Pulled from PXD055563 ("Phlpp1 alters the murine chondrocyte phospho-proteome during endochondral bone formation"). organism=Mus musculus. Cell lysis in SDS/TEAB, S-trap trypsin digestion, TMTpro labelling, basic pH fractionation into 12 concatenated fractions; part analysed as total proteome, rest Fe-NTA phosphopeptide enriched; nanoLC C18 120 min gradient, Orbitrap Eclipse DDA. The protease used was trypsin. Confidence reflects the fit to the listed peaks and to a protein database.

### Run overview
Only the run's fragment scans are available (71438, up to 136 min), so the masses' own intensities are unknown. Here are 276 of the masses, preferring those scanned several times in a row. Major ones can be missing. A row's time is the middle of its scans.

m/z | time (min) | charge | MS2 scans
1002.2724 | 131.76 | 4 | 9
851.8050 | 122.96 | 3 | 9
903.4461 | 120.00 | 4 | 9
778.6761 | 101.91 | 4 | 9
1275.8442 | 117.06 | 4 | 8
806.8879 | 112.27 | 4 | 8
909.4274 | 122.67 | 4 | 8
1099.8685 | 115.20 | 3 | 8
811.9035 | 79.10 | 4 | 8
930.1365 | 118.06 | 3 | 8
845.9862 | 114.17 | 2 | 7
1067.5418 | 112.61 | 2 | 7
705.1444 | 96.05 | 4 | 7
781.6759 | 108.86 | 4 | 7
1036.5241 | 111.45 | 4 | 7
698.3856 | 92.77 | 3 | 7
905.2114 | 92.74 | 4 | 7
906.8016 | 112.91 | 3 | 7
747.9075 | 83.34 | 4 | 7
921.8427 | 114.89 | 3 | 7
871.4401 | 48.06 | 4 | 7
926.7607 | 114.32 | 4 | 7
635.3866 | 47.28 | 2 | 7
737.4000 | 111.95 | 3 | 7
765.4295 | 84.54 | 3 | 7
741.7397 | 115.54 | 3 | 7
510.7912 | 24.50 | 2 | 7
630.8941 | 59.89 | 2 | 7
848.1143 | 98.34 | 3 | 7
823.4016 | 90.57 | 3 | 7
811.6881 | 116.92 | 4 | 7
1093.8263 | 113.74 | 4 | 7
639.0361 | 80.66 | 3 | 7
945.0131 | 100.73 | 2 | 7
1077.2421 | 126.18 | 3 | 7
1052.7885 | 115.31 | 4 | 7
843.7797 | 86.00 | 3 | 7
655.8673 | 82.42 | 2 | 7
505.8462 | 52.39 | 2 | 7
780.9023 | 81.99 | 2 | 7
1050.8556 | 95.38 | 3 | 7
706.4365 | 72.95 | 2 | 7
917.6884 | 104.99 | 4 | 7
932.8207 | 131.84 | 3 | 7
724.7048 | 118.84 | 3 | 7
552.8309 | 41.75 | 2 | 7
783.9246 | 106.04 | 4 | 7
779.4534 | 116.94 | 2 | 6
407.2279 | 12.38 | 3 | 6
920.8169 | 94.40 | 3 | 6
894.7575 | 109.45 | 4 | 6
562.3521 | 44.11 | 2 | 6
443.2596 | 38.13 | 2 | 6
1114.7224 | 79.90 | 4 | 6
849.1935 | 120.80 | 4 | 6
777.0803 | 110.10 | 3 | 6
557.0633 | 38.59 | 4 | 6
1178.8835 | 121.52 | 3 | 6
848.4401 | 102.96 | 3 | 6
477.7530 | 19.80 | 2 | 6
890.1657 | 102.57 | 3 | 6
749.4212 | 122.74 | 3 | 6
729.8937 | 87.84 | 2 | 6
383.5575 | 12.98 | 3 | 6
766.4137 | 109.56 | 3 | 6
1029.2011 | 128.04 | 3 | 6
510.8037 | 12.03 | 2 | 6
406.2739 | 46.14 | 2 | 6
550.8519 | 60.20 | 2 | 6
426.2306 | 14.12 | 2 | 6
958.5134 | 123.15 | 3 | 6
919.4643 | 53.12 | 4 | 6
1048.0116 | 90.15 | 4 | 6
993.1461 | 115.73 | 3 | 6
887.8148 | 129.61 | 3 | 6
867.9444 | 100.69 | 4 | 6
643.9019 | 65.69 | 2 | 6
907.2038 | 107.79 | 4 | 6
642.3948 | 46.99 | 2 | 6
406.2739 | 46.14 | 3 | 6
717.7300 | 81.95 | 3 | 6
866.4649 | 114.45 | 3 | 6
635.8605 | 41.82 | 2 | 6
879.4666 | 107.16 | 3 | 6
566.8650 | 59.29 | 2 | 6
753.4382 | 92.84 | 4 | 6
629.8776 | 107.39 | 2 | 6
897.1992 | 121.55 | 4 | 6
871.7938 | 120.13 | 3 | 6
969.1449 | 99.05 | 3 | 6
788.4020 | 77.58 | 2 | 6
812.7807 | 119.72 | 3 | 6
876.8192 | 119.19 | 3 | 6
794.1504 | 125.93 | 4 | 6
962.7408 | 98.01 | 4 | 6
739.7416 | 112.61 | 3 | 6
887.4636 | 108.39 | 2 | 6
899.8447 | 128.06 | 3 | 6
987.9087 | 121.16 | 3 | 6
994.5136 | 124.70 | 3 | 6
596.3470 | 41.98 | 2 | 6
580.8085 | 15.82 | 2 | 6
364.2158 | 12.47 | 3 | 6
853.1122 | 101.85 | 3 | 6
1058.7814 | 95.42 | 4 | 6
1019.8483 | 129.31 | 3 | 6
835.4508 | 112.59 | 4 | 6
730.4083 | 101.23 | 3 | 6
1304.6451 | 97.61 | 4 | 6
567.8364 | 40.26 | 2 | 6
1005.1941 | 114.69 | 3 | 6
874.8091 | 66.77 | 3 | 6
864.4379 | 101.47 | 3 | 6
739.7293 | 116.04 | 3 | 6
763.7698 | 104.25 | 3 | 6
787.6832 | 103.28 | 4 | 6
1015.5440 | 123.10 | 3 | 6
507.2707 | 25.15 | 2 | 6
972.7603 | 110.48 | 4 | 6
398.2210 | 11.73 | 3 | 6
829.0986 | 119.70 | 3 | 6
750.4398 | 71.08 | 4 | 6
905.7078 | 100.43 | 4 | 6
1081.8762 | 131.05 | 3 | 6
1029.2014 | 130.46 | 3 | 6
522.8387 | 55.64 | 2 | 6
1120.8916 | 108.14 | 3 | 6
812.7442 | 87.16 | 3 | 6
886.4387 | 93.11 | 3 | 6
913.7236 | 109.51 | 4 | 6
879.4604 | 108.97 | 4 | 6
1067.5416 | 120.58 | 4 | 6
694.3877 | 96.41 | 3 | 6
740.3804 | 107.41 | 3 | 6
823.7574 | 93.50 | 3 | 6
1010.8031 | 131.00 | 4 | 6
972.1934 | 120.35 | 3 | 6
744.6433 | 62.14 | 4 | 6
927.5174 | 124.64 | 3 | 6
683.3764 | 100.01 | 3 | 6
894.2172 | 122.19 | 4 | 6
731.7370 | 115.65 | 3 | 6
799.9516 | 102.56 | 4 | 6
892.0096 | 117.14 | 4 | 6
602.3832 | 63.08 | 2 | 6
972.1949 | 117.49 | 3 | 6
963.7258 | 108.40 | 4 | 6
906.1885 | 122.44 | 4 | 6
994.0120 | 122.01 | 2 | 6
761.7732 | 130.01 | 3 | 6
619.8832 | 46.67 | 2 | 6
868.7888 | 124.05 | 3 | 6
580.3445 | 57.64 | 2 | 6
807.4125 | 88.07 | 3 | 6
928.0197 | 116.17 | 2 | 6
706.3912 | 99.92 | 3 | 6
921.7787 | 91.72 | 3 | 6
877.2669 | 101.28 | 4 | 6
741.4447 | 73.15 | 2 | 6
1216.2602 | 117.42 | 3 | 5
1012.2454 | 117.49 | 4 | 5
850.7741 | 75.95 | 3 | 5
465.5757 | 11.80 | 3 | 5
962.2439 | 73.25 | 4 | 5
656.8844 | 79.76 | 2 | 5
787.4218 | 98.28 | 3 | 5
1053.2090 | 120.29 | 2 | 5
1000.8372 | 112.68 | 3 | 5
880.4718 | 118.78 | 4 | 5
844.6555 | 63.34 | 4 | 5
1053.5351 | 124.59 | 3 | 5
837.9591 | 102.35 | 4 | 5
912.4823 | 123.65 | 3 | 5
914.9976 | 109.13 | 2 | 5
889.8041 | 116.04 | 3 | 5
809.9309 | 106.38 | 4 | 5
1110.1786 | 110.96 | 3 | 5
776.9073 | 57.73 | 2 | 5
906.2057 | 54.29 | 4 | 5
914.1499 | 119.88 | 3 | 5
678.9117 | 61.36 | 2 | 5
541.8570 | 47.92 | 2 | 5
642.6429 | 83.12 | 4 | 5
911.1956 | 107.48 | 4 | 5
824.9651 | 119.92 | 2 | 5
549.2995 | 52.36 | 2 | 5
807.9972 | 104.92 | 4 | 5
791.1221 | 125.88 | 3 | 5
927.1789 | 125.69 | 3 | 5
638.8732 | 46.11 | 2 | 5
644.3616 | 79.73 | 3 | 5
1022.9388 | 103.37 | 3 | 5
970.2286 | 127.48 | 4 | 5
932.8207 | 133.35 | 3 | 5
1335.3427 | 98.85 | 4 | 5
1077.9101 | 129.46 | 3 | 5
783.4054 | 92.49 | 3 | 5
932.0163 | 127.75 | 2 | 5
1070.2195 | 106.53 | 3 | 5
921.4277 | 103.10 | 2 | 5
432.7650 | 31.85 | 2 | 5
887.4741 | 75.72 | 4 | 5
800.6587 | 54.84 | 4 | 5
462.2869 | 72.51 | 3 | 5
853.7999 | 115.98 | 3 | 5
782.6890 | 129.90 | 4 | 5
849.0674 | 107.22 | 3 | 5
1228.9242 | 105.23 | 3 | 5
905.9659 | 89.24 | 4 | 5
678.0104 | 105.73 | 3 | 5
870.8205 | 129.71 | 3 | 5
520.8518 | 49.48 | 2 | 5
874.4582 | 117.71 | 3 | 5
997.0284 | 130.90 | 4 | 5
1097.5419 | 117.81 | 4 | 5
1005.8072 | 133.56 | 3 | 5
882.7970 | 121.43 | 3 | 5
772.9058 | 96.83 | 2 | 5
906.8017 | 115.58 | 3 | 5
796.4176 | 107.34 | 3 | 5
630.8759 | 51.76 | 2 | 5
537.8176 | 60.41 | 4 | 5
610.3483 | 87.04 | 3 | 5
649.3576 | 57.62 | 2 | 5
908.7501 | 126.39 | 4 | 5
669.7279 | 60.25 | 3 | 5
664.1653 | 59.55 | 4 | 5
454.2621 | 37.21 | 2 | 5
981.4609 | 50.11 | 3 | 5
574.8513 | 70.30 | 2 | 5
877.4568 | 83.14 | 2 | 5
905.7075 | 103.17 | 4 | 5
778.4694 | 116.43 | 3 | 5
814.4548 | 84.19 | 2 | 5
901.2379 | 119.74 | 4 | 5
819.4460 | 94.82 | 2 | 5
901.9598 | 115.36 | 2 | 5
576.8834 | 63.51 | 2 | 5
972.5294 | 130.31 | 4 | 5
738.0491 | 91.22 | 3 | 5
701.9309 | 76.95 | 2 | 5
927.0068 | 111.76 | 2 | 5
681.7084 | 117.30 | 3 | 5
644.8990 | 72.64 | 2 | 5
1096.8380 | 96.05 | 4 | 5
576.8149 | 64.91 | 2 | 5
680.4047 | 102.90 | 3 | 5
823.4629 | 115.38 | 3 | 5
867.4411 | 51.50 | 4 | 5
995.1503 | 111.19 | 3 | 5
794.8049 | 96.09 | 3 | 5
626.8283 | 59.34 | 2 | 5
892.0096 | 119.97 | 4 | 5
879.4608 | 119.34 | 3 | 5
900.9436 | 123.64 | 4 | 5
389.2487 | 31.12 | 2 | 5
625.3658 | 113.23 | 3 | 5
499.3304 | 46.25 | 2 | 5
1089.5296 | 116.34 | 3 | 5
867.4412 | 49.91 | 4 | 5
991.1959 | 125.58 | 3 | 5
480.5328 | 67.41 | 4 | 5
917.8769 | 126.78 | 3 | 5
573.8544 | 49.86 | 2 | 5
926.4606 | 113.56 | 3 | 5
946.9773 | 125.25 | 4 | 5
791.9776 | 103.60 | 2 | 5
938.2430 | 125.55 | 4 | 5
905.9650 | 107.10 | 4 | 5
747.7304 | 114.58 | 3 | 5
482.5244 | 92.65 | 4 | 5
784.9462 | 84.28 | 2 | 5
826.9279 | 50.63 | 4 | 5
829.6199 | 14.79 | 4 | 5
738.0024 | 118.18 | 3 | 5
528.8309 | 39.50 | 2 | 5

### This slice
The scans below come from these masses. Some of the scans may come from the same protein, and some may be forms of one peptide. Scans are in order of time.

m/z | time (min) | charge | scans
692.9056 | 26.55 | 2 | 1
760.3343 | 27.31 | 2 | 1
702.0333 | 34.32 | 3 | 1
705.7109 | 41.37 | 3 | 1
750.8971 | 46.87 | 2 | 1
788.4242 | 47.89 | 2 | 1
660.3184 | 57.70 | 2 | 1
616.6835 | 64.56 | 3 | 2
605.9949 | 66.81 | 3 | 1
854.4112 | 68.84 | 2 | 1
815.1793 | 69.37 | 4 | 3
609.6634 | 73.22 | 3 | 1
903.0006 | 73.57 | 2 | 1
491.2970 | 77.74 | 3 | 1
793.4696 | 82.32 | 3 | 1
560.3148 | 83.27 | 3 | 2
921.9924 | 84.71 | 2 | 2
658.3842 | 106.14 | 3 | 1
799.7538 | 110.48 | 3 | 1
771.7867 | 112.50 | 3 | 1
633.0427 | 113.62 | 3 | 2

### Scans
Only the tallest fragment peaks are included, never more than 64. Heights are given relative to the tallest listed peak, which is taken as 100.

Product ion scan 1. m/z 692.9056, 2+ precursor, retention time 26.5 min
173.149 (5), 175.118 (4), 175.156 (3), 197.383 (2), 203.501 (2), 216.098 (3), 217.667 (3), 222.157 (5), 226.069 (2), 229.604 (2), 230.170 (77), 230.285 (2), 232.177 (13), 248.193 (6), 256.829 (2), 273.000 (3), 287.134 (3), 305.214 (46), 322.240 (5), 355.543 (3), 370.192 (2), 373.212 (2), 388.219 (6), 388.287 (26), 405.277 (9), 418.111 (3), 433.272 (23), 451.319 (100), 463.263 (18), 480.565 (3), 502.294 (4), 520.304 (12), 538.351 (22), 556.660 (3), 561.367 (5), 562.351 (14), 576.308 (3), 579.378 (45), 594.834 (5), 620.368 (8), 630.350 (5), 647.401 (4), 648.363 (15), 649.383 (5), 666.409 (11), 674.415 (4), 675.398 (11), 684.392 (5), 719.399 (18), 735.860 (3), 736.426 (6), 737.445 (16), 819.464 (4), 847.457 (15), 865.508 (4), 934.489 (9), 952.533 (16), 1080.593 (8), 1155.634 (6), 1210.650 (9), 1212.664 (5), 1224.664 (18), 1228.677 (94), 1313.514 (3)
Annotated peaks: 451.319 [y1], 538.351 [y2], 666.409 [y3], 737.445 [y4], 865.508 [y5], 952.533 [y6], 433.272 [b1], 520.304 [b2], 648.363 [b3], 719.399 [b4], 847.457 [b5], 934.489 [b6], 649.383 [y3-NH3], 502.294 [b2-H2O], 630.350 [b3-H2O], 405.277 [a1], 620.368 [a3], 819.464 [a5], 684.392 [prec-NH3 2+], 287.134 [SQA internal], 305.214 [intact tag]
First choice: [+304.2071]-QSQAQSK[+304.2071]
Estimated confidence: 99%
Next best: none found
Protein: Brefeldin A-inhibited guanine nucleotide-exchange protein 2 (Arfgef2, A2A5R2)

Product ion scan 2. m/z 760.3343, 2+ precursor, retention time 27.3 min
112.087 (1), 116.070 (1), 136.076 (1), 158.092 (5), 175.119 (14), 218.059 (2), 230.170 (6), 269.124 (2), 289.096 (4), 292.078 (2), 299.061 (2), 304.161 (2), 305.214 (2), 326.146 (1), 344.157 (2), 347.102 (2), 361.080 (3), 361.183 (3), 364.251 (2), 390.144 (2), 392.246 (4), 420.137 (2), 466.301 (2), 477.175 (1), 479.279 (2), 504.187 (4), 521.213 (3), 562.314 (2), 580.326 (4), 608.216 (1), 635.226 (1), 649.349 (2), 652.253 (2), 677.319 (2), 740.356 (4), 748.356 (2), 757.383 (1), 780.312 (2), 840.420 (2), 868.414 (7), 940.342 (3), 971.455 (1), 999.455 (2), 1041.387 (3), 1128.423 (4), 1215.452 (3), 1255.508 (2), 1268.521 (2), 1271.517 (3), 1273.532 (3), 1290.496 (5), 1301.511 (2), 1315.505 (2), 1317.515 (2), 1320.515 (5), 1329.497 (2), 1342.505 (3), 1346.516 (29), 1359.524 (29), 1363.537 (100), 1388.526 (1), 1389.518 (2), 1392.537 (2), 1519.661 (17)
Annotated peaks: 175.119 [y1], 304.161 [y2], 361.183 [y3], 521.213 [y4], 652.253 [y5], 780.312 [y6], 940.342 [y7], 1041.387 [y8], 1128.423 [y9], 392.246 [b1], 479.279 [b2], 580.326 [b3], 740.356 [b4], 868.414 [b5], 999.455 [b6], 158.092 [y1-NH3], 344.157 [y3-NH3], 504.187 [y4-NH3], 635.226 [y5-NH3], 562.314 [b3-H2O], 364.251 [a1], 840.420 [a5], 971.455 [a6], 1519.661 [prec], 347.102 [C[+57.0215]GE internal], 390.144 [TC[+57.0215]Q internal], 420.137 [C[+57.0215]QM internal], 477.175 [STC[+57.0215]Q internal], 112.087 [immonium R-NH3], 305.214 [intact tag]
First choice: [+304.2071]-SSTC[+57.0215]QMC[+57.0215]GER
Estimated confidence: 99%
Next best: none found
Protein: Tetraspanin-31 (Tspan31, Q9CQ88)

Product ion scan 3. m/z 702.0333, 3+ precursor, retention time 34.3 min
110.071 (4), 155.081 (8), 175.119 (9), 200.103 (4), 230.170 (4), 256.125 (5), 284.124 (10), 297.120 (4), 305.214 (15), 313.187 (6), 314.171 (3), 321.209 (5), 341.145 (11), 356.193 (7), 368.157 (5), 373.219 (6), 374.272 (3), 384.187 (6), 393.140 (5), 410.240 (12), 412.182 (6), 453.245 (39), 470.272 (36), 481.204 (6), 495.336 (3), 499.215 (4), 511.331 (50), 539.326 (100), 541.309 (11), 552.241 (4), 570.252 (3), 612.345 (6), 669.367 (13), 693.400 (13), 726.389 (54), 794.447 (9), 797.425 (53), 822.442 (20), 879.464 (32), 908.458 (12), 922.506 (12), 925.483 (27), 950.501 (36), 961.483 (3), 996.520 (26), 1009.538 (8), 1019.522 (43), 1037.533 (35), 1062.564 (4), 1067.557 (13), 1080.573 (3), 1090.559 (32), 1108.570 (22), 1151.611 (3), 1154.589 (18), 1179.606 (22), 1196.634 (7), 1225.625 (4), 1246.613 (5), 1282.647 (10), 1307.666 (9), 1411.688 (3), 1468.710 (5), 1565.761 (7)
Annotated peaks: 175.119 [y1], 373.219 [y3], 470.272 [y4], 541.309 [y5], 612.345 [y6], 669.367 [y7], 726.389 [y8], 797.425 [y9], 925.483 [y10], 996.520 [y11], 1067.557 [y12], 1154.589 [y13], 1225.625 [y14], 1282.647 [y15], 1411.688 [y16], 1468.710 [y17], 1565.761 [y18], 539.326 [b2], 693.400 [b4], 822.442 [b5], 879.464 [b6], 950.501 [b7], 1037.533 [b8], 1108.570 [b9], 1179.606 [b10], 1307.666 [b11], 356.193 [y3-NH3], 453.245 [y4-NH3], 908.458 [y10-NH3], 1019.522 [b8-H2O], 1090.559 [b9-H2O], 374.272 [a1], 511.331 [a2], 794.447 [a5], 922.506 [a7], 1009.538 [a8], 1080.573 [a9], 1151.611 [a10], 155.081 [PG internal], 200.103 [AQ internal], 284.124 [PGE internal], 341.145 [PGEG internal], 412.182 [PGEGA internal], 499.215 [PGEGAS internal], 110.071 [immonium H], 305.214 [intact tag]
First choice: [+304.2071]-PHPGEGASAAQAGGAAPPTR
Estimated confidence: 99%
Next best: none found
Protein: Coatomer subunit zeta-2 (Copz2, Q9JHH9)

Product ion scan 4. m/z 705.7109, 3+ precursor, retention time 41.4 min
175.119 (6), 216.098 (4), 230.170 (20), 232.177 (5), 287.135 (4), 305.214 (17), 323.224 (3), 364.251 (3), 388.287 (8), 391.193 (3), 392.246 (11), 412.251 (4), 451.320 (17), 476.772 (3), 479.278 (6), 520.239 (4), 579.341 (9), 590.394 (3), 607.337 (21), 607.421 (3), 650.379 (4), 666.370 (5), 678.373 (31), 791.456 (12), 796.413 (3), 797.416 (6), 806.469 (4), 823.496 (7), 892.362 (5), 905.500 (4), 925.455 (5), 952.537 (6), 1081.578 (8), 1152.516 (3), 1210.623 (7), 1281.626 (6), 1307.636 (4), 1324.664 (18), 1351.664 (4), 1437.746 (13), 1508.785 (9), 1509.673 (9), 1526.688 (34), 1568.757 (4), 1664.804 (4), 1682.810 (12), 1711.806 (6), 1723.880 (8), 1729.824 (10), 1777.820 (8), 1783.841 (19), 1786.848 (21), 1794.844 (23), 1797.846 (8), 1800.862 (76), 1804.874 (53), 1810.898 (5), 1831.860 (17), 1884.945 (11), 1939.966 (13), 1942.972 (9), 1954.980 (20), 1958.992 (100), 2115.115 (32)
Annotated peaks: 451.320 [y1], 607.421 [y2], 823.496 [y4], 412.251 [y4 2+], 952.537 [y5], 476.772 [y5 2+], 1081.578 [y6], 1210.623 [y7], 1324.664 [y8], 1437.746 [y9], 1508.785 [y10], 1723.880 [y12], 392.246 [b1], 479.278 [b2], 607.337 [b3], 678.373 [b4], 791.456 [b5], 905.500 [b6], 1664.804 [b12], 590.394 [y2-NH3], 806.469 [y4-NH3], 1307.636 [y8-NH3], 364.251 [a1], 579.341 [a3], 650.379 [a4], 2115.115 [prec], 287.135 [SQA internal], 305.214 [intact tag]
First choice: [+304.2071]-SSQALNEEESERK[+304.2071]
Estimated confidence: 99%
Next best: none found
Protein: Transmembrane protein 176B (Tmem176b, Q9R1Q6)

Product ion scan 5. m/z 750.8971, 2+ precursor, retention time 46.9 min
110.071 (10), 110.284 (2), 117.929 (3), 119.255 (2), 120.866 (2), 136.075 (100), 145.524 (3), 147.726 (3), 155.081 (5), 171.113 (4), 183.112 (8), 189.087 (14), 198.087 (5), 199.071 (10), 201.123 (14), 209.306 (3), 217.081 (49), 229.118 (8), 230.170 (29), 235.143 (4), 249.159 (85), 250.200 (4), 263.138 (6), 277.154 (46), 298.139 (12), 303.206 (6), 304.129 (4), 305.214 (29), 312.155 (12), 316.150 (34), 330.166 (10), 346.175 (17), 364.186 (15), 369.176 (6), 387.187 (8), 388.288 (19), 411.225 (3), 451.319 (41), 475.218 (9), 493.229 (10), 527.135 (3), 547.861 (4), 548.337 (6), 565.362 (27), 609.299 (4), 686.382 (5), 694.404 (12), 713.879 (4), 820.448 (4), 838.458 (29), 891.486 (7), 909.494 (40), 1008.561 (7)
Annotated peaks: 451.319 [y1], 565.362 [y2], 694.404 [y3], 838.458 [y5], 909.494 [y6], 1008.561 [y7], 277.154 [b2], 364.186 [b3], 493.229 [b4], 548.337 [y2-NH3], 820.448 [y5-H2O], 891.486 [y6-H2O], 346.175 [b3-H2O], 475.218 [b4-H2O], 249.159 [a2], 171.113 [VA internal], 183.112 [LS-H2O internal], 189.087 [SE-CO internal], 199.071 [SE-H2O internal], 201.123 [LS internal], 217.081 [SE internal], 229.118 [EV internal], 298.139 [SEV-H2O internal], 312.155 [LSE-H2O internal], 316.150 [SEV internal], 330.166 [LSE internal], 387.187 [SEVA internal], 136.075 [immonium Y], 305.214 [intact tag]
First choice: YLSEVASGENK[+304.2071]
Estimated confidence: 99%
Next best: none found
Protein: 14-3-3 protein beta/alpha (Ywhab, Q9CQV8)

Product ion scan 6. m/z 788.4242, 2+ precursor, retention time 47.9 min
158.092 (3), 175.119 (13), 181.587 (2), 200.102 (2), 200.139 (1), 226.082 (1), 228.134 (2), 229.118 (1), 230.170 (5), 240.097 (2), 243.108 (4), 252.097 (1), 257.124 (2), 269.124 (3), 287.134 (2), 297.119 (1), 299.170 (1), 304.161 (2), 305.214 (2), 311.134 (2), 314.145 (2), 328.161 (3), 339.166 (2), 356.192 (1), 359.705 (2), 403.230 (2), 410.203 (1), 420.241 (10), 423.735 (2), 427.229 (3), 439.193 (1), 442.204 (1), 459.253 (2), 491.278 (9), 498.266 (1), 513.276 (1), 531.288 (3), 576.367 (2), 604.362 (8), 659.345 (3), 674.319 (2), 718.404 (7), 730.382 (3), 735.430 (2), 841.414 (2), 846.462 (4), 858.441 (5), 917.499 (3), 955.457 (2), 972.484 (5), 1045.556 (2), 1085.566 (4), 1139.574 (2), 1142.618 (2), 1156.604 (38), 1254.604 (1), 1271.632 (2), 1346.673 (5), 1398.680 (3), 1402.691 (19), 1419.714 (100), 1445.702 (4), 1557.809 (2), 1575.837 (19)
Annotated peaks: 175.119 [y1], 304.161 [y2], 403.230 [y3], 531.288 [y4], 659.345 [y5], 730.382 [y6], 858.441 [y7], 972.484 [y8], 1085.566 [y9], 1156.604 [y10], 420.241 [b1], 491.278 [b2], 604.362 [b3], 718.404 [b4], 846.462 [b5], 917.499 [b6], 1045.556 [b7], 158.092 [y1-NH3], 287.134 [y2-NH3], 513.276 [y4-H2O], 841.414 [y7-NH3], 955.457 [y8-NH3], 1139.574 [y10-NH3], 576.367 [a3], 1575.837 [prec], 299.170 [ALN internal], 314.145 [NQA internal], 328.161 [QAQ internal], 356.192 [LNQ internal], 427.229 [ALNQ internal], 442.204 [NQAQ internal], 305.214 [intact tag]
First choice: [+304.2071]-DALNQAQQVER
Estimated confidence: 99%
Next best: none found
Protein: CAP-Gly domain-containing linker protein 2 (Clip2, Q9Z0H8)

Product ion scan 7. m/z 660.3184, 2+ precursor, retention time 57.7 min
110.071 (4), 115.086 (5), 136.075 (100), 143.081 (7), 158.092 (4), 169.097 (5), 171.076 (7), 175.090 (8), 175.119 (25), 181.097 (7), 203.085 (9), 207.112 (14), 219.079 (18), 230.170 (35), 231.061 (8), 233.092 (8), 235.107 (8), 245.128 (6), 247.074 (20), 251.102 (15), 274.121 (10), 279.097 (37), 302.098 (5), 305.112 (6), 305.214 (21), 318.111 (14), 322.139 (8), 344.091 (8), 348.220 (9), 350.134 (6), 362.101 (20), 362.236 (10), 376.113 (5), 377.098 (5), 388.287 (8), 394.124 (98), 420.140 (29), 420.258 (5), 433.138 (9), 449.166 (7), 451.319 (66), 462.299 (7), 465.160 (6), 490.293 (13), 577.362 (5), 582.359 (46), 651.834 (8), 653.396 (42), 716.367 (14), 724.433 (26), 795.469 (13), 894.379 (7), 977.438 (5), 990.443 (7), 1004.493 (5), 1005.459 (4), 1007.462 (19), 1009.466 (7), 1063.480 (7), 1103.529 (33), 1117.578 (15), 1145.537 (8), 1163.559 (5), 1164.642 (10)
Annotated peaks: 451.319 [y1], 582.359 [y2], 653.396 [y3], 724.433 [y4], 795.469 [y5], 279.097 [b2], 394.124 [b3], 376.113 [b3-H2O], 251.102 [a2], 115.086 [AA-CO internal], 143.081 [AA internal], 175.090 [MA-CO internal], 203.085 [MA internal], 219.079 [DM-CO internal], 231.061 [DD internal], 247.074 [DM internal], 274.121 [MAA internal], 318.111 [DMA internal], 362.101 [DDM internal], 433.138 [DDMA internal], 136.075 [immonium Y], 305.214 [intact tag]
First choice: YDDMAAAMK[+304.2071]
Estimated confidence: 99%
Next best: none found
Protein: 14-3-3 protein beta/alpha (Ywhab, Q9CQV8) (or a close relative)

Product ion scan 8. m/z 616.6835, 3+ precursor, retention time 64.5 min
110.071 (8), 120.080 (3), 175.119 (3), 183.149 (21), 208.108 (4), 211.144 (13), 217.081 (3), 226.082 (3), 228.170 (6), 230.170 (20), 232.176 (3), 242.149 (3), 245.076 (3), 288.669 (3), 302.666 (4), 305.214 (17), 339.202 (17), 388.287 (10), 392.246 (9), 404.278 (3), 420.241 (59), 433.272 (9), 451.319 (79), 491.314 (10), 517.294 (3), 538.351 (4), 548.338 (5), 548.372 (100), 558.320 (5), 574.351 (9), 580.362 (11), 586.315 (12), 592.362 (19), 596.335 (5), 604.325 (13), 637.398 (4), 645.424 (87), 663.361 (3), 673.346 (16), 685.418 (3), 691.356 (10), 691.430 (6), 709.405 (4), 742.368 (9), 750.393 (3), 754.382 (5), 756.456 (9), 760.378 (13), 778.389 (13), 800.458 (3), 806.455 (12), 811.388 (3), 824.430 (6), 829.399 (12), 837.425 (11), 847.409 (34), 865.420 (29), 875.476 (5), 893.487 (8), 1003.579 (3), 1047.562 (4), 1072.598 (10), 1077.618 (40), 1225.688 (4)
Annotated peaks: 451.319 [y1], 548.372 [y2], 645.424 [y3], 420.241 [b1], 517.294 [b2], 604.325 [b3], 691.356 [b4], 778.389 [b5], 865.420 [b6], 756.456 [y4-NH3], 586.315 [b3-H2O], 673.346 [b4-H2O], 760.378 [b5-H2O], 847.409 [b6-H2O], 392.246 [a1], 663.361 [a4], 750.393 [a5], 837.425 [a6], 183.149 [PL-CO internal], 211.144 [PL internal], 242.149 [LQ internal], 339.202 [PLQ internal], 305.214 [intact tag]
First choice: [+304.2071]-DPSSSSPLQPPK[+304.2071]
Estimated confidence: 99%
Next best: none found
Protein: La-related protein 4B (Larp4b, Q6A0A2)
Probably co-isolated: [+304.2071]-SVTVDSMDEEK[+304.2071] (3+, m/z 616.66): 491.314 [b2], 580.362 [y2], 592.362 [b3], 691.430 [b4], 709.405 [y3], 806.455 [b5], 824.430 [y4], 893.487 [b6]

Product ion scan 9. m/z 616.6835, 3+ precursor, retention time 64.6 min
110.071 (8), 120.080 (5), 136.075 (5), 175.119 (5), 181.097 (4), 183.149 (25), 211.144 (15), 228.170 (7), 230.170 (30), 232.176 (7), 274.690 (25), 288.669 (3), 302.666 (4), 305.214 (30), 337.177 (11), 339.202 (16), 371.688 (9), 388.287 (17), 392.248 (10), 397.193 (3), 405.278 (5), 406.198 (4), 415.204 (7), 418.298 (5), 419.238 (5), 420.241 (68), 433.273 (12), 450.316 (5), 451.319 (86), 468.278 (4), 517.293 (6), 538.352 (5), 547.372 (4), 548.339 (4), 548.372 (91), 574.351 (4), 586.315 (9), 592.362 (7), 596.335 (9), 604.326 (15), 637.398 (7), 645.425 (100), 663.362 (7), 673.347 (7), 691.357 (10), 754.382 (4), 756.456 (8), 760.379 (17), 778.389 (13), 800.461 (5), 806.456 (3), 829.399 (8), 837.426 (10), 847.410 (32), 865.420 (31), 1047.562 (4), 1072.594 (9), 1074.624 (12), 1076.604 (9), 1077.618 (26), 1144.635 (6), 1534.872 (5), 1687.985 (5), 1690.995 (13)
The same precursor as scan 8 and at about the same time. Recurring here: that scan's b2, b3, b4, b5, b6, y1, y2 and y3.
Annotated peaks: 451.319 [y1], 548.372 [y2], 274.690 [y2 2+], 645.425 [y3], 420.241 [b1], 517.293 [b2], 604.326 [b3], 691.357 [b4], 778.389 [b5], 865.420 [b6], 756.456 [y4-NH3], 586.315 [b3-H2O], 673.347 [b4-H2O], 760.379 [b5-H2O], 847.410 [b6-H2O], 392.248 [a1], 663.362 [a4], 837.426 [a6], 183.149 [PL-CO internal], 211.144 [PL internal], 339.202 [PLQ internal], 305.214 [intact tag]
First choice: [+304.2071]-DPSSSSPLQPPK[+304.2071]
Estimated confidence: 99%
Next best: none found
Protein: La-related protein 4B (Larp4b, Q6A0A2)

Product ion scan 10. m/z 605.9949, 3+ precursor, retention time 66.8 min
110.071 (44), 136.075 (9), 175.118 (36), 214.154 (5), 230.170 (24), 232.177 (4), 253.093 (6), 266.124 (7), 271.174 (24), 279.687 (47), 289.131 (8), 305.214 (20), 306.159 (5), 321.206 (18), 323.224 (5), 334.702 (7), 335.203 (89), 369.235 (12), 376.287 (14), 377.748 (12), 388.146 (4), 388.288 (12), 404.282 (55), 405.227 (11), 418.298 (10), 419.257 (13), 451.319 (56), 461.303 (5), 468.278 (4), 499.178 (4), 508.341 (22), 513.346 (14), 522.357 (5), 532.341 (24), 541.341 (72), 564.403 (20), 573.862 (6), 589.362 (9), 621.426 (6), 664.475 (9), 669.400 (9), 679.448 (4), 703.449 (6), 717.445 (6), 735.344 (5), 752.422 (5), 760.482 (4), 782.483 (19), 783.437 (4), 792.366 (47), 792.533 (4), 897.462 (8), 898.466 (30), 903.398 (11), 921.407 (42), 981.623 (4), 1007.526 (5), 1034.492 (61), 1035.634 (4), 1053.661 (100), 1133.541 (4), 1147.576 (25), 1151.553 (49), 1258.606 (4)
Annotated peaks: 175.118 [y1], 306.159 [y2], 405.227 [y3], 735.344 [y6], 792.366 [y7], 921.407 [y8], 1034.492 [y9], 1147.576 [y10], 404.282 [b1], 541.341 [b2], 271.174 [b2 2+], 669.400 [b3], 335.203 [b3 2+], 782.483 [b4], 289.131 [y2-NH3], 903.398 [y8-H2O], 1258.606 [y11-NH3], 376.287 [a1], 513.346 [a2], 266.124 [HQ internal], 388.146 [EGSN internal], 110.071 [immonium H], 305.214 [intact tag]
First choice: [+304.2071]-VHQILEGSNEVMR
Estimated confidence: 99%
Next best: none found
Protein: Isobutyryl-CoA dehydrogenase, mitochondrial (Acad8, Q9D7B6)

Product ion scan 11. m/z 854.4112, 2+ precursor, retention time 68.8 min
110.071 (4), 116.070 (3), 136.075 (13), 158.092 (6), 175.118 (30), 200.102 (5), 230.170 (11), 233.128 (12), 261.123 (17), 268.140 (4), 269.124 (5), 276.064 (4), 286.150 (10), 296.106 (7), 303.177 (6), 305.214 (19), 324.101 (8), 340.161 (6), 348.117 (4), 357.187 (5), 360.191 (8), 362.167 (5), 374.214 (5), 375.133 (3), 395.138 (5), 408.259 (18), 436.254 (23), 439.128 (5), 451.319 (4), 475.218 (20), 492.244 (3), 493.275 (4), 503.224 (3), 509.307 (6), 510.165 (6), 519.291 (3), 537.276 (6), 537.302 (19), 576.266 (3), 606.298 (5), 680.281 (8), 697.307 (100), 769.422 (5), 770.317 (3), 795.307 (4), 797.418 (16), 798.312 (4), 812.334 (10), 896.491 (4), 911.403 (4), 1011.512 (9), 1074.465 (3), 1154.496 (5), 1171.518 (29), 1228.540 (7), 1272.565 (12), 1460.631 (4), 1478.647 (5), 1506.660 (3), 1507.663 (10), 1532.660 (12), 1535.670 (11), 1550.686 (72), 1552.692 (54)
Annotated peaks: 175.118 [y1], 303.177 [y2], 374.214 [y3], 537.276 [y4], 697.307 [y5], 812.334 [y6], 911.403 [y7], 1074.465 [y8], 1171.518 [y9], 1272.565 [y10], 436.254 [b1], 537.302 [b2], 797.418 [b4], 896.491 [b5], 1011.512 [b6], 158.092 [y1-NH3], 286.150 [y2-NH3], 357.187 [y3-NH3], 680.281 [y5-NH3], 795.307 [y6-NH3], 1154.496 [y9-NH3], 519.291 [b2-H2O], 408.259 [a1], 509.307 [a2], 769.422 [a4], 200.102 [AQ internal], 233.128 [PY-CO internal], 261.123 [PY internal], 276.064 [DC[+57.0215] internal], 296.106 [C[+57.0215]Y-CO internal], 324.101 [C[+57.0215]Y internal], 360.191 [PYV internal], 362.167 [TPY internal], 375.133 [VDC[+57.0215] internal], 395.138 [C[+57.0215]YA internal], 439.128 [DC[+57.0215]Y internal], 475.218 [PYVD internal], 510.165 [DC[+57.0215]YA internal], 798.312 [PYVDC[+57.0215]Y internal], 136.075 [immonium Y], 305.214 [intact tag]
First choice: [+304.2071]-MTPYVDC[+57.0215]YAQR
Estimated confidence: 99%
Next best: none found
Protein: Cytochrome c oxidase subunit 4 isoform 2, mitochondrial (Cox4i2, Q91W29)

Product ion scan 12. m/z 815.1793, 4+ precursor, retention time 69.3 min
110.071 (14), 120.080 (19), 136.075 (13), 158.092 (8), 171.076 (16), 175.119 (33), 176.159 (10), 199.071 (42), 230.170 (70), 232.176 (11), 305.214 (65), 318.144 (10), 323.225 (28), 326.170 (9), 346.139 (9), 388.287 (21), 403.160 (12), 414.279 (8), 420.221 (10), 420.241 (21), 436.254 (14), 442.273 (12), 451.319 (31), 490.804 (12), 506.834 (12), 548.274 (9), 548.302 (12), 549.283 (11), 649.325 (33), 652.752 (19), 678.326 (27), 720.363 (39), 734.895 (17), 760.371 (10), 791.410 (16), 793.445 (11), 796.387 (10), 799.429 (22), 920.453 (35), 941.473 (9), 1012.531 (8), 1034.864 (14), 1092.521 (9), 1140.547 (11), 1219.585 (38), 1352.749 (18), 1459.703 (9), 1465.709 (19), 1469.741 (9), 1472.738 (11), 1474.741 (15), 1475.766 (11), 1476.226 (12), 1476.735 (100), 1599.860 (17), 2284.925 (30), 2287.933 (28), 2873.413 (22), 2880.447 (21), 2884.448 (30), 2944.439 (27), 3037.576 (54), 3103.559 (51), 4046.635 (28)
Annotated peaks: 451.319 [y1], 506.834 [y3 2+], 420.241 [b1], 549.283 [b2], 678.326 [b3], 791.410 [b4], 920.453 [b5], 1352.749 [b6], 305.214 [intact tag]
First choice: [+304.2071]-DEELEK[+304.2071]DTM[+15.9949]DNWDEK[+304.2071]K[+304.2071]
Estimated confidence: 90%
Next best: none found
Protein: Zinc finger CCCH domain-containing protein 15 (Zc3h15, Q3TIV5)

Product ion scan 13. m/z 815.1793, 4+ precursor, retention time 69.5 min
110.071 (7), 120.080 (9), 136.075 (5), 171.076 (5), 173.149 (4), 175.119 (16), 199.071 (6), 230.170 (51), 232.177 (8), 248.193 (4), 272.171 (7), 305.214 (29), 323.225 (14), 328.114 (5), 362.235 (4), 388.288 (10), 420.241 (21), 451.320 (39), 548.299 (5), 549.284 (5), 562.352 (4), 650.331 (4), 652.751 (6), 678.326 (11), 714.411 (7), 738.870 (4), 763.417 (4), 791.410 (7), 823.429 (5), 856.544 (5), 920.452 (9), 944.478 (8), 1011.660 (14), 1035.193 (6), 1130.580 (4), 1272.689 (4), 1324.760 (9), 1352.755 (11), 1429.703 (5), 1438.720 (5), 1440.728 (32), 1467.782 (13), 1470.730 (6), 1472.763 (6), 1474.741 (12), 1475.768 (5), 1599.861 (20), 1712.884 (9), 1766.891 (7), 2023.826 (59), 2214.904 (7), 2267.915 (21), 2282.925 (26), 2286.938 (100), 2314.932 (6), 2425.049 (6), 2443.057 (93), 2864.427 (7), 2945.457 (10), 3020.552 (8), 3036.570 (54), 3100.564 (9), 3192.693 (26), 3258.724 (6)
Same precursor as scan 12 and at about the same time. Shared peaks include that scan's b1, b2, b3, b4, b5, b6 and y1.
Annotated peaks: 451.320 [y1], 714.411 [y6 2+], 420.241 [b1], 549.284 [b2], 678.326 [b3], 791.410 [b4], 920.452 [b5], 1352.755 [b6], 1467.782 [b7], 763.417 [y7-NH3 2+], 944.478 [y10-H2O 2+], 1766.891 [b10-CH4SO], 650.331 [a3], 1324.760 [a6], 305.214 [intact tag]
First choice: [+304.2071]-DEELEK[+304.2071]DTM[+15.9949]DNWDEK[+304.2071]K[+304.2071]
Estimated confidence: 99%
Next best: none found
Protein: Zinc finger CCCH domain-containing protein 15 (Zc3h15, Q3TIV5)

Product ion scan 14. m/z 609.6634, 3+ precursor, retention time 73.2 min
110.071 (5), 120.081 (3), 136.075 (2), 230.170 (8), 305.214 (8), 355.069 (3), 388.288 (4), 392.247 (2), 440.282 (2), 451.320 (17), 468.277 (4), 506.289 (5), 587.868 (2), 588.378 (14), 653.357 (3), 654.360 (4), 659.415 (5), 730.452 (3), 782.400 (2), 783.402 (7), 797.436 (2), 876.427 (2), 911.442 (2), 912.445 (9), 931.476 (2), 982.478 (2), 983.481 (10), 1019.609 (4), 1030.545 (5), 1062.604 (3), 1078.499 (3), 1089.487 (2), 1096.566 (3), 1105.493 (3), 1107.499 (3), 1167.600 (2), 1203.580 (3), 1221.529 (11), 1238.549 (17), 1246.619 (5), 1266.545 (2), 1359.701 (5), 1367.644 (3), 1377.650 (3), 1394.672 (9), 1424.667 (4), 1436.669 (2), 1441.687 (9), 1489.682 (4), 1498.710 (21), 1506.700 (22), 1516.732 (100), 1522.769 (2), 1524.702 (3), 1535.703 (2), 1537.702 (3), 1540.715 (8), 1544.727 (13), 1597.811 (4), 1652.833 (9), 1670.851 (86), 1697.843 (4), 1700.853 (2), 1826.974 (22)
Annotated peaks: 451.320 [y1], 931.476 [y6], 1030.545 [y7], 1246.619 [y9], 1359.701 [y10], 468.277 [b1], 797.436 [b4], 440.282 [a1], 1826.974 [prec], 136.075 [immonium Y], 305.214 [intact tag]
First choice: [+304.2071]-YLSEVASGENK[+304.2071] plus a sodium ion in place of a proton (+21.982 Da), site not determined
Estimated confidence: 40%
Next best: another sequence or form [60%]
Protein: 14-3-3 protein beta/alpha (Ywhab, Q9CQV8), if the peptide is right

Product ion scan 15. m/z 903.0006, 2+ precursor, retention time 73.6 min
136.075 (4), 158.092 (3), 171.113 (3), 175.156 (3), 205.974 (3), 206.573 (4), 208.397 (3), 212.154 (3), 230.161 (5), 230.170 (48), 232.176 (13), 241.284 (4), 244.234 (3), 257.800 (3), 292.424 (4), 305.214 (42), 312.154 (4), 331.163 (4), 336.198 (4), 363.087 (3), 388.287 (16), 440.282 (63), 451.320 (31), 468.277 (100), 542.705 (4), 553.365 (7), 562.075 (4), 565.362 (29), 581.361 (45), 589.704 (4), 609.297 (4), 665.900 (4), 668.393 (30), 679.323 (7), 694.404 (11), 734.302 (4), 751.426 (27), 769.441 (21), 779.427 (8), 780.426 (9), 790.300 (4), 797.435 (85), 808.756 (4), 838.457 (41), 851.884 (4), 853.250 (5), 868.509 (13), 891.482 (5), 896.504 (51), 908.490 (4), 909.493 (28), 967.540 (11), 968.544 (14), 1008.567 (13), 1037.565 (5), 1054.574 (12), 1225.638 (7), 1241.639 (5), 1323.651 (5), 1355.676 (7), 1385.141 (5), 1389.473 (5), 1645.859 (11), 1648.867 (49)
Compared with scan 5, this peptide measures about 304.21 Da heavier. Recurring here: scan 5's y1, y2, y3, y5, y6 and y7. Shifted by that mass: scan 5's b2 to 581.361, b3 to 668.393, b4 to 797.435.
Annotated peaks: 451.320 [y1], 565.362 [y2], 694.404 [y3], 751.426 [y4], 838.457 [y5], 909.493 [y6], 1008.567 [y7], 468.277 [b1], 581.361 [b2], 668.393 [b3], 797.435 [b4], 896.504 [b5], 967.540 [b6], 1054.574 [b7], 891.482 [y6-H2O], 779.427 [b4-H2O], 440.282 [a1], 553.365 [a2], 769.441 [a4], 868.509 [a5], 171.113 [VA internal], 136.075 [immonium Y], 305.214 [intact tag]
First choice: [+304.2071]-YLSEVASGENK[+304.2071]
Estimated confidence: 99%
Next best: none found
Protein: 14-3-3 protein beta/alpha (Ywhab, Q9CQV8)

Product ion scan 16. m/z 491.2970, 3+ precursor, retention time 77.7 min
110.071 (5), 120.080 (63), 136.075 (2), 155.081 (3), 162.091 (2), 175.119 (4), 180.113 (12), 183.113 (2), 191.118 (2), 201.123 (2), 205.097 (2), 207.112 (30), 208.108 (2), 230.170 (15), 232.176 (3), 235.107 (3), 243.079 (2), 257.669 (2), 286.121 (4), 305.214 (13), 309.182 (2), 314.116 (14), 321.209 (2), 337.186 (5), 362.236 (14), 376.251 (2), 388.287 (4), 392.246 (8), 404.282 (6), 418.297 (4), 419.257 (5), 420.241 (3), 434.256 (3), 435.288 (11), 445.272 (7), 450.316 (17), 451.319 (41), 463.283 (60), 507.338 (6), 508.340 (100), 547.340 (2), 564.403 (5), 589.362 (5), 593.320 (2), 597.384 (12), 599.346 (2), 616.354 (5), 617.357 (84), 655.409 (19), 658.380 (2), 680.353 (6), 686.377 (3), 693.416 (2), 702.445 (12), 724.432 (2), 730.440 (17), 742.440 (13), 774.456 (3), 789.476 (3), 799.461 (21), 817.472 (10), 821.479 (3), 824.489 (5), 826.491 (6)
Annotated peaks: 451.319 [y1], 508.340 [y2], 655.409 [y3], 742.440 [y4], 362.236 [b1], 463.283 [b2], 617.357 [b4], 730.440 [b5], 817.472 [b6], 724.432 [y4-H2O], 419.257 [y5-H2O 2+], 445.272 [b2-H2O], 599.346 [b4-H2O], 799.461 [b6-H2O], 435.288 [a2], 589.362 [a4], 702.445 [a5], 789.476 [a6], 155.081 [PG internal], 183.113 [LS-H2O internal], 201.123 [LS internal], 205.097 [FG internal], 207.112 [SF-CO internal], 235.107 [SF internal], 120.080 [immonium F], 305.214 [intact tag]
First choice: [+304.2071]-GTPGLSFGK[+304.2071]
Estimated confidence: 99%
Next best: none found
Protein: Isobutyryl-CoA dehydrogenase, mitochondrial (Acad8, Q9D7B6)

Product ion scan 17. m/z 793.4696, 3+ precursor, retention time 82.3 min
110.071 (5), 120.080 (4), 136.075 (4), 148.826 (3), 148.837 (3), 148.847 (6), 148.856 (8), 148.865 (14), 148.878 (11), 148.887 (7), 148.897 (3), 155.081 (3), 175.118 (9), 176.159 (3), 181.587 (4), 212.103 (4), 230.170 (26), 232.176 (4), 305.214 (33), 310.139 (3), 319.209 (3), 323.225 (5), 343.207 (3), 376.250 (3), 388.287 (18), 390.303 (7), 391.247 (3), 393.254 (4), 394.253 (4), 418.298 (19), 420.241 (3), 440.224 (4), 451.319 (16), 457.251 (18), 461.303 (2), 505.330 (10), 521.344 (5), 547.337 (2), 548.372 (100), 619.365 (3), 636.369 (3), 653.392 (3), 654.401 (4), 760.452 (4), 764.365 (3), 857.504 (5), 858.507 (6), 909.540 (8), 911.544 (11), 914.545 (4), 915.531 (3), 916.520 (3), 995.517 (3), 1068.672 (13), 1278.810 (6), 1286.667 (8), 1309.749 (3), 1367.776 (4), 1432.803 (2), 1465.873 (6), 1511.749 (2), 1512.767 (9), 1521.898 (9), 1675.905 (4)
Annotated peaks: 451.319 [y1], 548.372 [y2], 760.452 [y4], 857.504 [y5], 418.298 [b1], 505.330 [b2], 636.369 [b3], 1068.672 [b4], 1278.810 [b6], 1521.898 [b9], 858.507 [b11 2+], 390.303 [a1], 310.139 [PPD internal], 305.214 [intact tag]
First choice: [+304.2071]-LSMK[+304.2071]PLGEGPPDPK[+304.2071]
Estimated confidence: 99%
Next best: none found
Protein: Brefeldin A-inhibited guanine nucleotide-exchange protein 2 (Arfgef2, A2A5R2)

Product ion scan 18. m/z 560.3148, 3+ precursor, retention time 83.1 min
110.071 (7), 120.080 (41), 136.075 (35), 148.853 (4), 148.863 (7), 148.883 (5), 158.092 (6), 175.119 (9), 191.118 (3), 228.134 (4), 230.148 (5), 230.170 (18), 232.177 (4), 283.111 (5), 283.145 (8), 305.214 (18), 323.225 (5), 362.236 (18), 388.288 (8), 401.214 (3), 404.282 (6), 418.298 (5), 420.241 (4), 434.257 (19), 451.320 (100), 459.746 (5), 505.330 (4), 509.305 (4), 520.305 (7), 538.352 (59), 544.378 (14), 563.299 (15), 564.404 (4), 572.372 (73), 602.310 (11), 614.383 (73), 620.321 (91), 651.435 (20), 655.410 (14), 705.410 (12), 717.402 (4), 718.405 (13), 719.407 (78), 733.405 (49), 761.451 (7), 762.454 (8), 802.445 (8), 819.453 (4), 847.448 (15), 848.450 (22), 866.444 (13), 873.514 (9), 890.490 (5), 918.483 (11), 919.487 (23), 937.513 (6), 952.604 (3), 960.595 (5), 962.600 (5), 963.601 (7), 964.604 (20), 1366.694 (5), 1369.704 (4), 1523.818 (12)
Annotated peaks: 451.320 [y1], 614.383 [y2], 761.451 [y3], 434.257 [b1], 563.299 [b2], 620.321 [b3], 733.405 [b4], 847.448 [b5], 918.483 [b6], 602.310 [b3-H2O], 705.410 [a4], 819.453 [a5], 890.490 [a6], 228.134 [LN internal], 120.080 [immonium F], 136.075 [immonium Y], 305.214 [intact tag]
First choice: [+304.2071]-EEGLNAFYK[+304.2071]
Estimated confidence: 99%
Next best: none found
Protein: Solute carrier family 25 member 3 (Slc25a3, Q8VEM8)

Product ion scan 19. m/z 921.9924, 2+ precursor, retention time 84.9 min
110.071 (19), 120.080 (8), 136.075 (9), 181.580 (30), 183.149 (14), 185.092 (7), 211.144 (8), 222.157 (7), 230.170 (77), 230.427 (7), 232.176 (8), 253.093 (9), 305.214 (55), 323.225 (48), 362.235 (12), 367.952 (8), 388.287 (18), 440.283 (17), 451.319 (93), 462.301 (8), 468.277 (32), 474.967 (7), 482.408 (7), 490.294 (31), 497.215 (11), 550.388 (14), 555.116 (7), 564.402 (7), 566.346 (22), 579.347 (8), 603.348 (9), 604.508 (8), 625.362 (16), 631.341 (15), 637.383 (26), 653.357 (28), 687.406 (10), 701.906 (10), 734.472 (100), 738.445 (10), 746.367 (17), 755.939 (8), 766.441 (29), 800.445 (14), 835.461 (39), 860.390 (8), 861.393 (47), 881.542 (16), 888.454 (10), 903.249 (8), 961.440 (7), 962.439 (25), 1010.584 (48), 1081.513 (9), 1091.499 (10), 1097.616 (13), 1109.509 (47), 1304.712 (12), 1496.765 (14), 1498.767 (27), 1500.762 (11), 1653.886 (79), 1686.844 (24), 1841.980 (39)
Annotated peaks: 451.319 [y1], 550.388 [y2], 734.472 [y4], 881.542 [y5], 1097.616 [y7], 468.277 [b1], 631.341 [b2], 746.367 [b3], 861.393 [b4], 962.439 [b5], 1109.509 [b6], 1091.499 [b6-H2O], 440.283 [a1], 603.348 [a2], 1081.513 [a6], 120.080 [immonium F], 136.075 [immonium Y], 305.214 [intact tag]
First choice: [+304.2071]-YYDDTFPSVK[+304.2071]
Estimated confidence: 99%
Next best: none found
Protein: Coatomer subunit zeta-2 (Copz2, Q9JHH9)

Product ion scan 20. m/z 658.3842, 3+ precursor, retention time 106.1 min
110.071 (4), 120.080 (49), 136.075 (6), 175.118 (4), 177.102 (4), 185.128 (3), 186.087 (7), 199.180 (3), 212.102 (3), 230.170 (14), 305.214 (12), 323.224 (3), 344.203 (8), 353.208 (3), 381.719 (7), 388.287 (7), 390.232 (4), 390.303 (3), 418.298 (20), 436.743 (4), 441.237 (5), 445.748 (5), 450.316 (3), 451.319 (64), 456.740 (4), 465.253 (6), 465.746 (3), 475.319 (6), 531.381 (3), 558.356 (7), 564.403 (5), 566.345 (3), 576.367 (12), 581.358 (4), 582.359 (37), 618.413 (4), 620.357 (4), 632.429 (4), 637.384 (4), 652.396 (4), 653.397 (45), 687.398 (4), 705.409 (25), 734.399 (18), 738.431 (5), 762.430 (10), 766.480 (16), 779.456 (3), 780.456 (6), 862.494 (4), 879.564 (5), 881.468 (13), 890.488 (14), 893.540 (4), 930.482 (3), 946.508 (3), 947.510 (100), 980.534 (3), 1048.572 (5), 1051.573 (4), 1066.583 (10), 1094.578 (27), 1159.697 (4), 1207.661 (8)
Annotated peaks: 451.319 [y1], 582.359 [y2], 653.397 [y3], 766.480 [y4], 879.564 [y5], 418.298 [b1], 475.319 [b2], 576.367 [b3], 705.409 [b4], 762.430 [b5], 890.488 [b6], 947.510 [b7], 1094.578 [b8], 1207.661 [b9], 558.356 [b3-H2O], 687.398 [b4-H2O], 930.482 [b7-NH3], 390.303 [a1], 862.494 [a6], 1066.583 [a8], 185.128 [IA internal], 186.087 [GQ internal], 120.080 [immonium F], 305.214 [intact tag]
First choice: [+304.2071]-IGTEGQGFLIAMK[+304.2071]
Estimated confidence: 99%
Next best: none found
Protein: Isobutyryl-CoA dehydrogenase, mitochondrial (Acad8, Q9D7B6)

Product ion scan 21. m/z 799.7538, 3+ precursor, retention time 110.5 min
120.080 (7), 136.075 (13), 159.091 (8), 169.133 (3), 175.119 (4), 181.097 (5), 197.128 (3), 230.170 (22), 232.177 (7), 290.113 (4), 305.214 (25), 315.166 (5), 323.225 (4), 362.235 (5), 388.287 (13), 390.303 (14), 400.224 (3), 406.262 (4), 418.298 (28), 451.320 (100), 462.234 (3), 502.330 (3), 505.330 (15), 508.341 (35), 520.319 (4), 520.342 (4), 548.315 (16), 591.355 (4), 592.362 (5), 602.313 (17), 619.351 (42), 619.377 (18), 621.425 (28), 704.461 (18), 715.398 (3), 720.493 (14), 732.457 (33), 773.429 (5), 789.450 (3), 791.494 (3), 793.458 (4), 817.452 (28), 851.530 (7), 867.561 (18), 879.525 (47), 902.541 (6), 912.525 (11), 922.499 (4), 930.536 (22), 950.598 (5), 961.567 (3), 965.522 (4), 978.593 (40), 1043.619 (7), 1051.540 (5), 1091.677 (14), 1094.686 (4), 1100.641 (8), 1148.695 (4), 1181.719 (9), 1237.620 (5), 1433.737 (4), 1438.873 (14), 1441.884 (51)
Annotated peaks: 451.320 [y1], 602.313 [y2], 715.398 [y3], 362.235 [b1], 548.315 [b2], 619.351 [b3], 817.452 [b5], 930.536 [b6], 1043.619 [b7], 1100.641 [b8], 912.525 [b6-H2O], 520.319 [a2], 591.355 [a3], 902.541 [a6], 136.075 [immonium Y], 159.091 [immonium W], 305.214 [intact tag]
First choice: [+304.2071]-GWAPTLIGYSM[+15.9949]QGLC[+47.9847]K[+304.2071]
Estimated confidence: 90%
Next best: none found
Protein: Solute carrier family 25 member 3 (Slc25a3, Q8VEM8)

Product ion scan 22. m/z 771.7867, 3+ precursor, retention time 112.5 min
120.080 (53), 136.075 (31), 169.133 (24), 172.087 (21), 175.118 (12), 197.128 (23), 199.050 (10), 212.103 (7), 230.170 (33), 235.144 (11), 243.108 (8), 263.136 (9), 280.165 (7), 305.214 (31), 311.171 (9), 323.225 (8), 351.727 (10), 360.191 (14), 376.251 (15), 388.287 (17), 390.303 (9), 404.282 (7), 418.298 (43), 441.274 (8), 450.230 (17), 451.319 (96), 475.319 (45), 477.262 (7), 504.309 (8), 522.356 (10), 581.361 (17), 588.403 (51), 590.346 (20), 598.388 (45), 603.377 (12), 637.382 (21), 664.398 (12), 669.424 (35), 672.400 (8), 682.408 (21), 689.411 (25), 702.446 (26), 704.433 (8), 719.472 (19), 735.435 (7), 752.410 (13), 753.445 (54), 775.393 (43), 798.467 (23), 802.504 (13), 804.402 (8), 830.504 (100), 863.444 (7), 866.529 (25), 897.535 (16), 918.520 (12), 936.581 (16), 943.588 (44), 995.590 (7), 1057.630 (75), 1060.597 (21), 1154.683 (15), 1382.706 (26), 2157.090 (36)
Annotated peaks: 451.319 [y1], 598.388 [y2], 669.424 [y3], 798.467 [y4], 897.535 [y5], 1060.597 [y6], 418.298 [b1], 475.319 [b2], 588.403 [b3], 702.446 [b4], 830.504 [b5], 943.588 [b6], 1057.630 [b7], 1154.683 [b8], 581.361 [y2-NH3], 390.303 [a1], 802.504 [a5], 169.133 [PV-CO internal], 197.128 [PV internal], 212.103 [NP internal], 235.144 [VY-CO internal], 243.108 [NQ internal], 263.136 [VY internal], 311.171 [NPV internal], 360.191 [PVY internal], 120.080 [immonium F], 136.075 [immonium Y], 305.214 [intact tag]
First choice: [+304.2071]-LGINQINPVYVEAFK[+304.2071]
Estimated confidence: 99%
Next best: none found
Protein: Cysteine protease ATG4A (Atg4a, Q8C9S8)

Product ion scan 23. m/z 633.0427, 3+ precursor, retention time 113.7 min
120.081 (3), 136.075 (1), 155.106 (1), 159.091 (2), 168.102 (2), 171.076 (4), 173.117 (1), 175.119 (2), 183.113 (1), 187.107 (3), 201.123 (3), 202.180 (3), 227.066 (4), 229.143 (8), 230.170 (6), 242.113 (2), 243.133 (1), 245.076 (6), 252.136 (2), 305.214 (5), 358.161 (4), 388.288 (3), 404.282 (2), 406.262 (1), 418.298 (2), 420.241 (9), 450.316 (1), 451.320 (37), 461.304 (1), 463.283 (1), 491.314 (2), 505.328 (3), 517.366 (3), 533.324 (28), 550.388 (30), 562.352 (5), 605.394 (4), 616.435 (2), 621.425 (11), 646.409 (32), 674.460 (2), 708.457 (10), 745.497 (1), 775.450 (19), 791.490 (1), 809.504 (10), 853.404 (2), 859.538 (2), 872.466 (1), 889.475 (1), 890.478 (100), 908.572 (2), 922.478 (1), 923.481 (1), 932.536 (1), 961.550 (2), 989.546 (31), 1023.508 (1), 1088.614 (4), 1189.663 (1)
Annotated peaks: 451.320 [y1], 550.388 [y2], 621.425 [y3], 708.457 [y4], 809.504 [y5], 908.572 [y6], 420.241 [b1], 533.324 [b2], 646.409 [b3], 775.450 [b4], 890.478 [b5], 989.546 [b6], 1088.614 [b7], 1189.663 [b8], 791.490 [y5-H2O], 872.466 [b5-H2O], 505.328 [a2], 961.550 [a6], 183.113 [VT-H2O internal], 201.123 [VT internal], 227.066 [ED-H2O internal], 243.133 [LE internal], 245.076 [ED internal], 358.161 [LED internal], 305.214 [intact tag]
First choice: [+304.2071]-DILEDVVTSAVK[+304.2071]
Estimated confidence: 99%
Next best: none found
Protein: Brefeldin A-inhibited guanine nucleotide-exchange protein 2 (Arfgef2, A2A5R2)

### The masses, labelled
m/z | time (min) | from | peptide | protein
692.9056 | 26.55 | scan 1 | [+304.2071]-QSQAQSK[+304.2071] | Arfgef2
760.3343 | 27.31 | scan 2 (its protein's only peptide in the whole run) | [+304.2071]-SSTC[+57.0215]QMC[+57.0215]GER | Tspan31 (rests on one peptide)
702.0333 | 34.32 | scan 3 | [+304.2071]-PHPGEGASAAQAGGAAPPTR | Copz2
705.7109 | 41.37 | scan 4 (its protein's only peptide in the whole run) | [+304.2071]-SSQALNEEESERK[+304.2071] | Tmem176b (rests on one peptide)
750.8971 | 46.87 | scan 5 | YLSEVASGENK[+304.2071] | Ywhab
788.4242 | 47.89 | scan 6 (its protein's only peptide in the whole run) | [+304.2071]-DALNQAQQVER | Clip2 (rests on one peptide)
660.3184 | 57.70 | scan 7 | YDDMAAAMK[+304.2071] | Ywhab (or a close relative)
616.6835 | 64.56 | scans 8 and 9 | [+304.2071]-DPSSSSPLQPPK[+304.2071] | Larp4b
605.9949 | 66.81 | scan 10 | [+304.2071]-VHQILEGSNEVMR | Acad8
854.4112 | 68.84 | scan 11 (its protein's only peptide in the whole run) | [+304.2071]-MTPYVDC[+57.0215]YAQR | Cox4i2 (rests on one peptide)
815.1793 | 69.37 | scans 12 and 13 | [+304.2071]-DEELEK[+304.2071]DTM[+15.9949]DNWDEK[+304.2071]K[+304.2071] | Zc3h15
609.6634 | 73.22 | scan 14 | [+304.2071]-YLSEVASGENK[+304.2071] with a sodium ion in place of a proton (+21.982 Da); the site is not settled (only a guess) | Ywhab, if the peptide is right
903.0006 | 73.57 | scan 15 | [+304.2071]-YLSEVASGENK[+304.2071] | Ywhab
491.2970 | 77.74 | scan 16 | [+304.2071]-GTPGLSFGK[+304.2071] | Acad8
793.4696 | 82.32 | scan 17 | [+304.2071]-LSMK[+304.2071]PLGEGPPDPK[+304.2071] | Arfgef2
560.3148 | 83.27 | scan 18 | [+304.2071]-EEGLNAFYK[+304.2071] | Slc25a3
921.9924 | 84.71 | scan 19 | [+304.2071]-YYDDTFPSVK[+304.2071] | Copz2
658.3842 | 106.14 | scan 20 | [+304.2071]-IGTEGQGFLIAMK[+304.2071] | Acad8
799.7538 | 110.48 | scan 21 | [+304.2071]-GWAPTLIGYSM[+15.9949]QGLC[+47.9847]K[+304.2071] | Slc25a3
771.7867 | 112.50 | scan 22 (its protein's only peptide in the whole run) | [+304.2071]-LGINQINPVYVEAFK[+304.2071] | Atg4a (rests on one peptide)
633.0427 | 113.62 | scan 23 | [+304.2071]-DILEDVVTSAVK[+304.2071] | Arfgef2

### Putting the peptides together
- Scans 1, 17 and 23: 3 peptides of Brefeldin A-inhibited guanine nucleotide-exchange protein 2 (Arfgef2, A2A5R2). These scans cover residues 235-241, 298-309 and 391-404 of its 1792 residues.
- Scans 3 and 19: 2 peptides of Coatomer subunit zeta-2 (Copz2, Q9JHH9). These scans cover residues 10-29 and 58-67 of its 205 residues.
- Scans 5, 7 and 15: 2 peptides of 14-3-3 protein beta/alpha (Ywhab, Q9CQV8). These scans cover residues 21-29 and 130-140 of its 246 residues. 1 of the peptides could also come from a close relative. Scan 14 may belong here too.
- Scans 10, 16 and 20: 3 peptides of Isobutyryl-CoA dehydrogenase, mitochondrial (Acad8, Q9D7B6). These scans cover residues 221-229, 257-269 and 391-403 of its 413 residues.
- Scans 18 and 21: 2 peptides of Solute carrier family 25 member 3 (Slc25a3, Q8VEM8). These scans cover residues 117-132 and 205-213 of its 357 residues.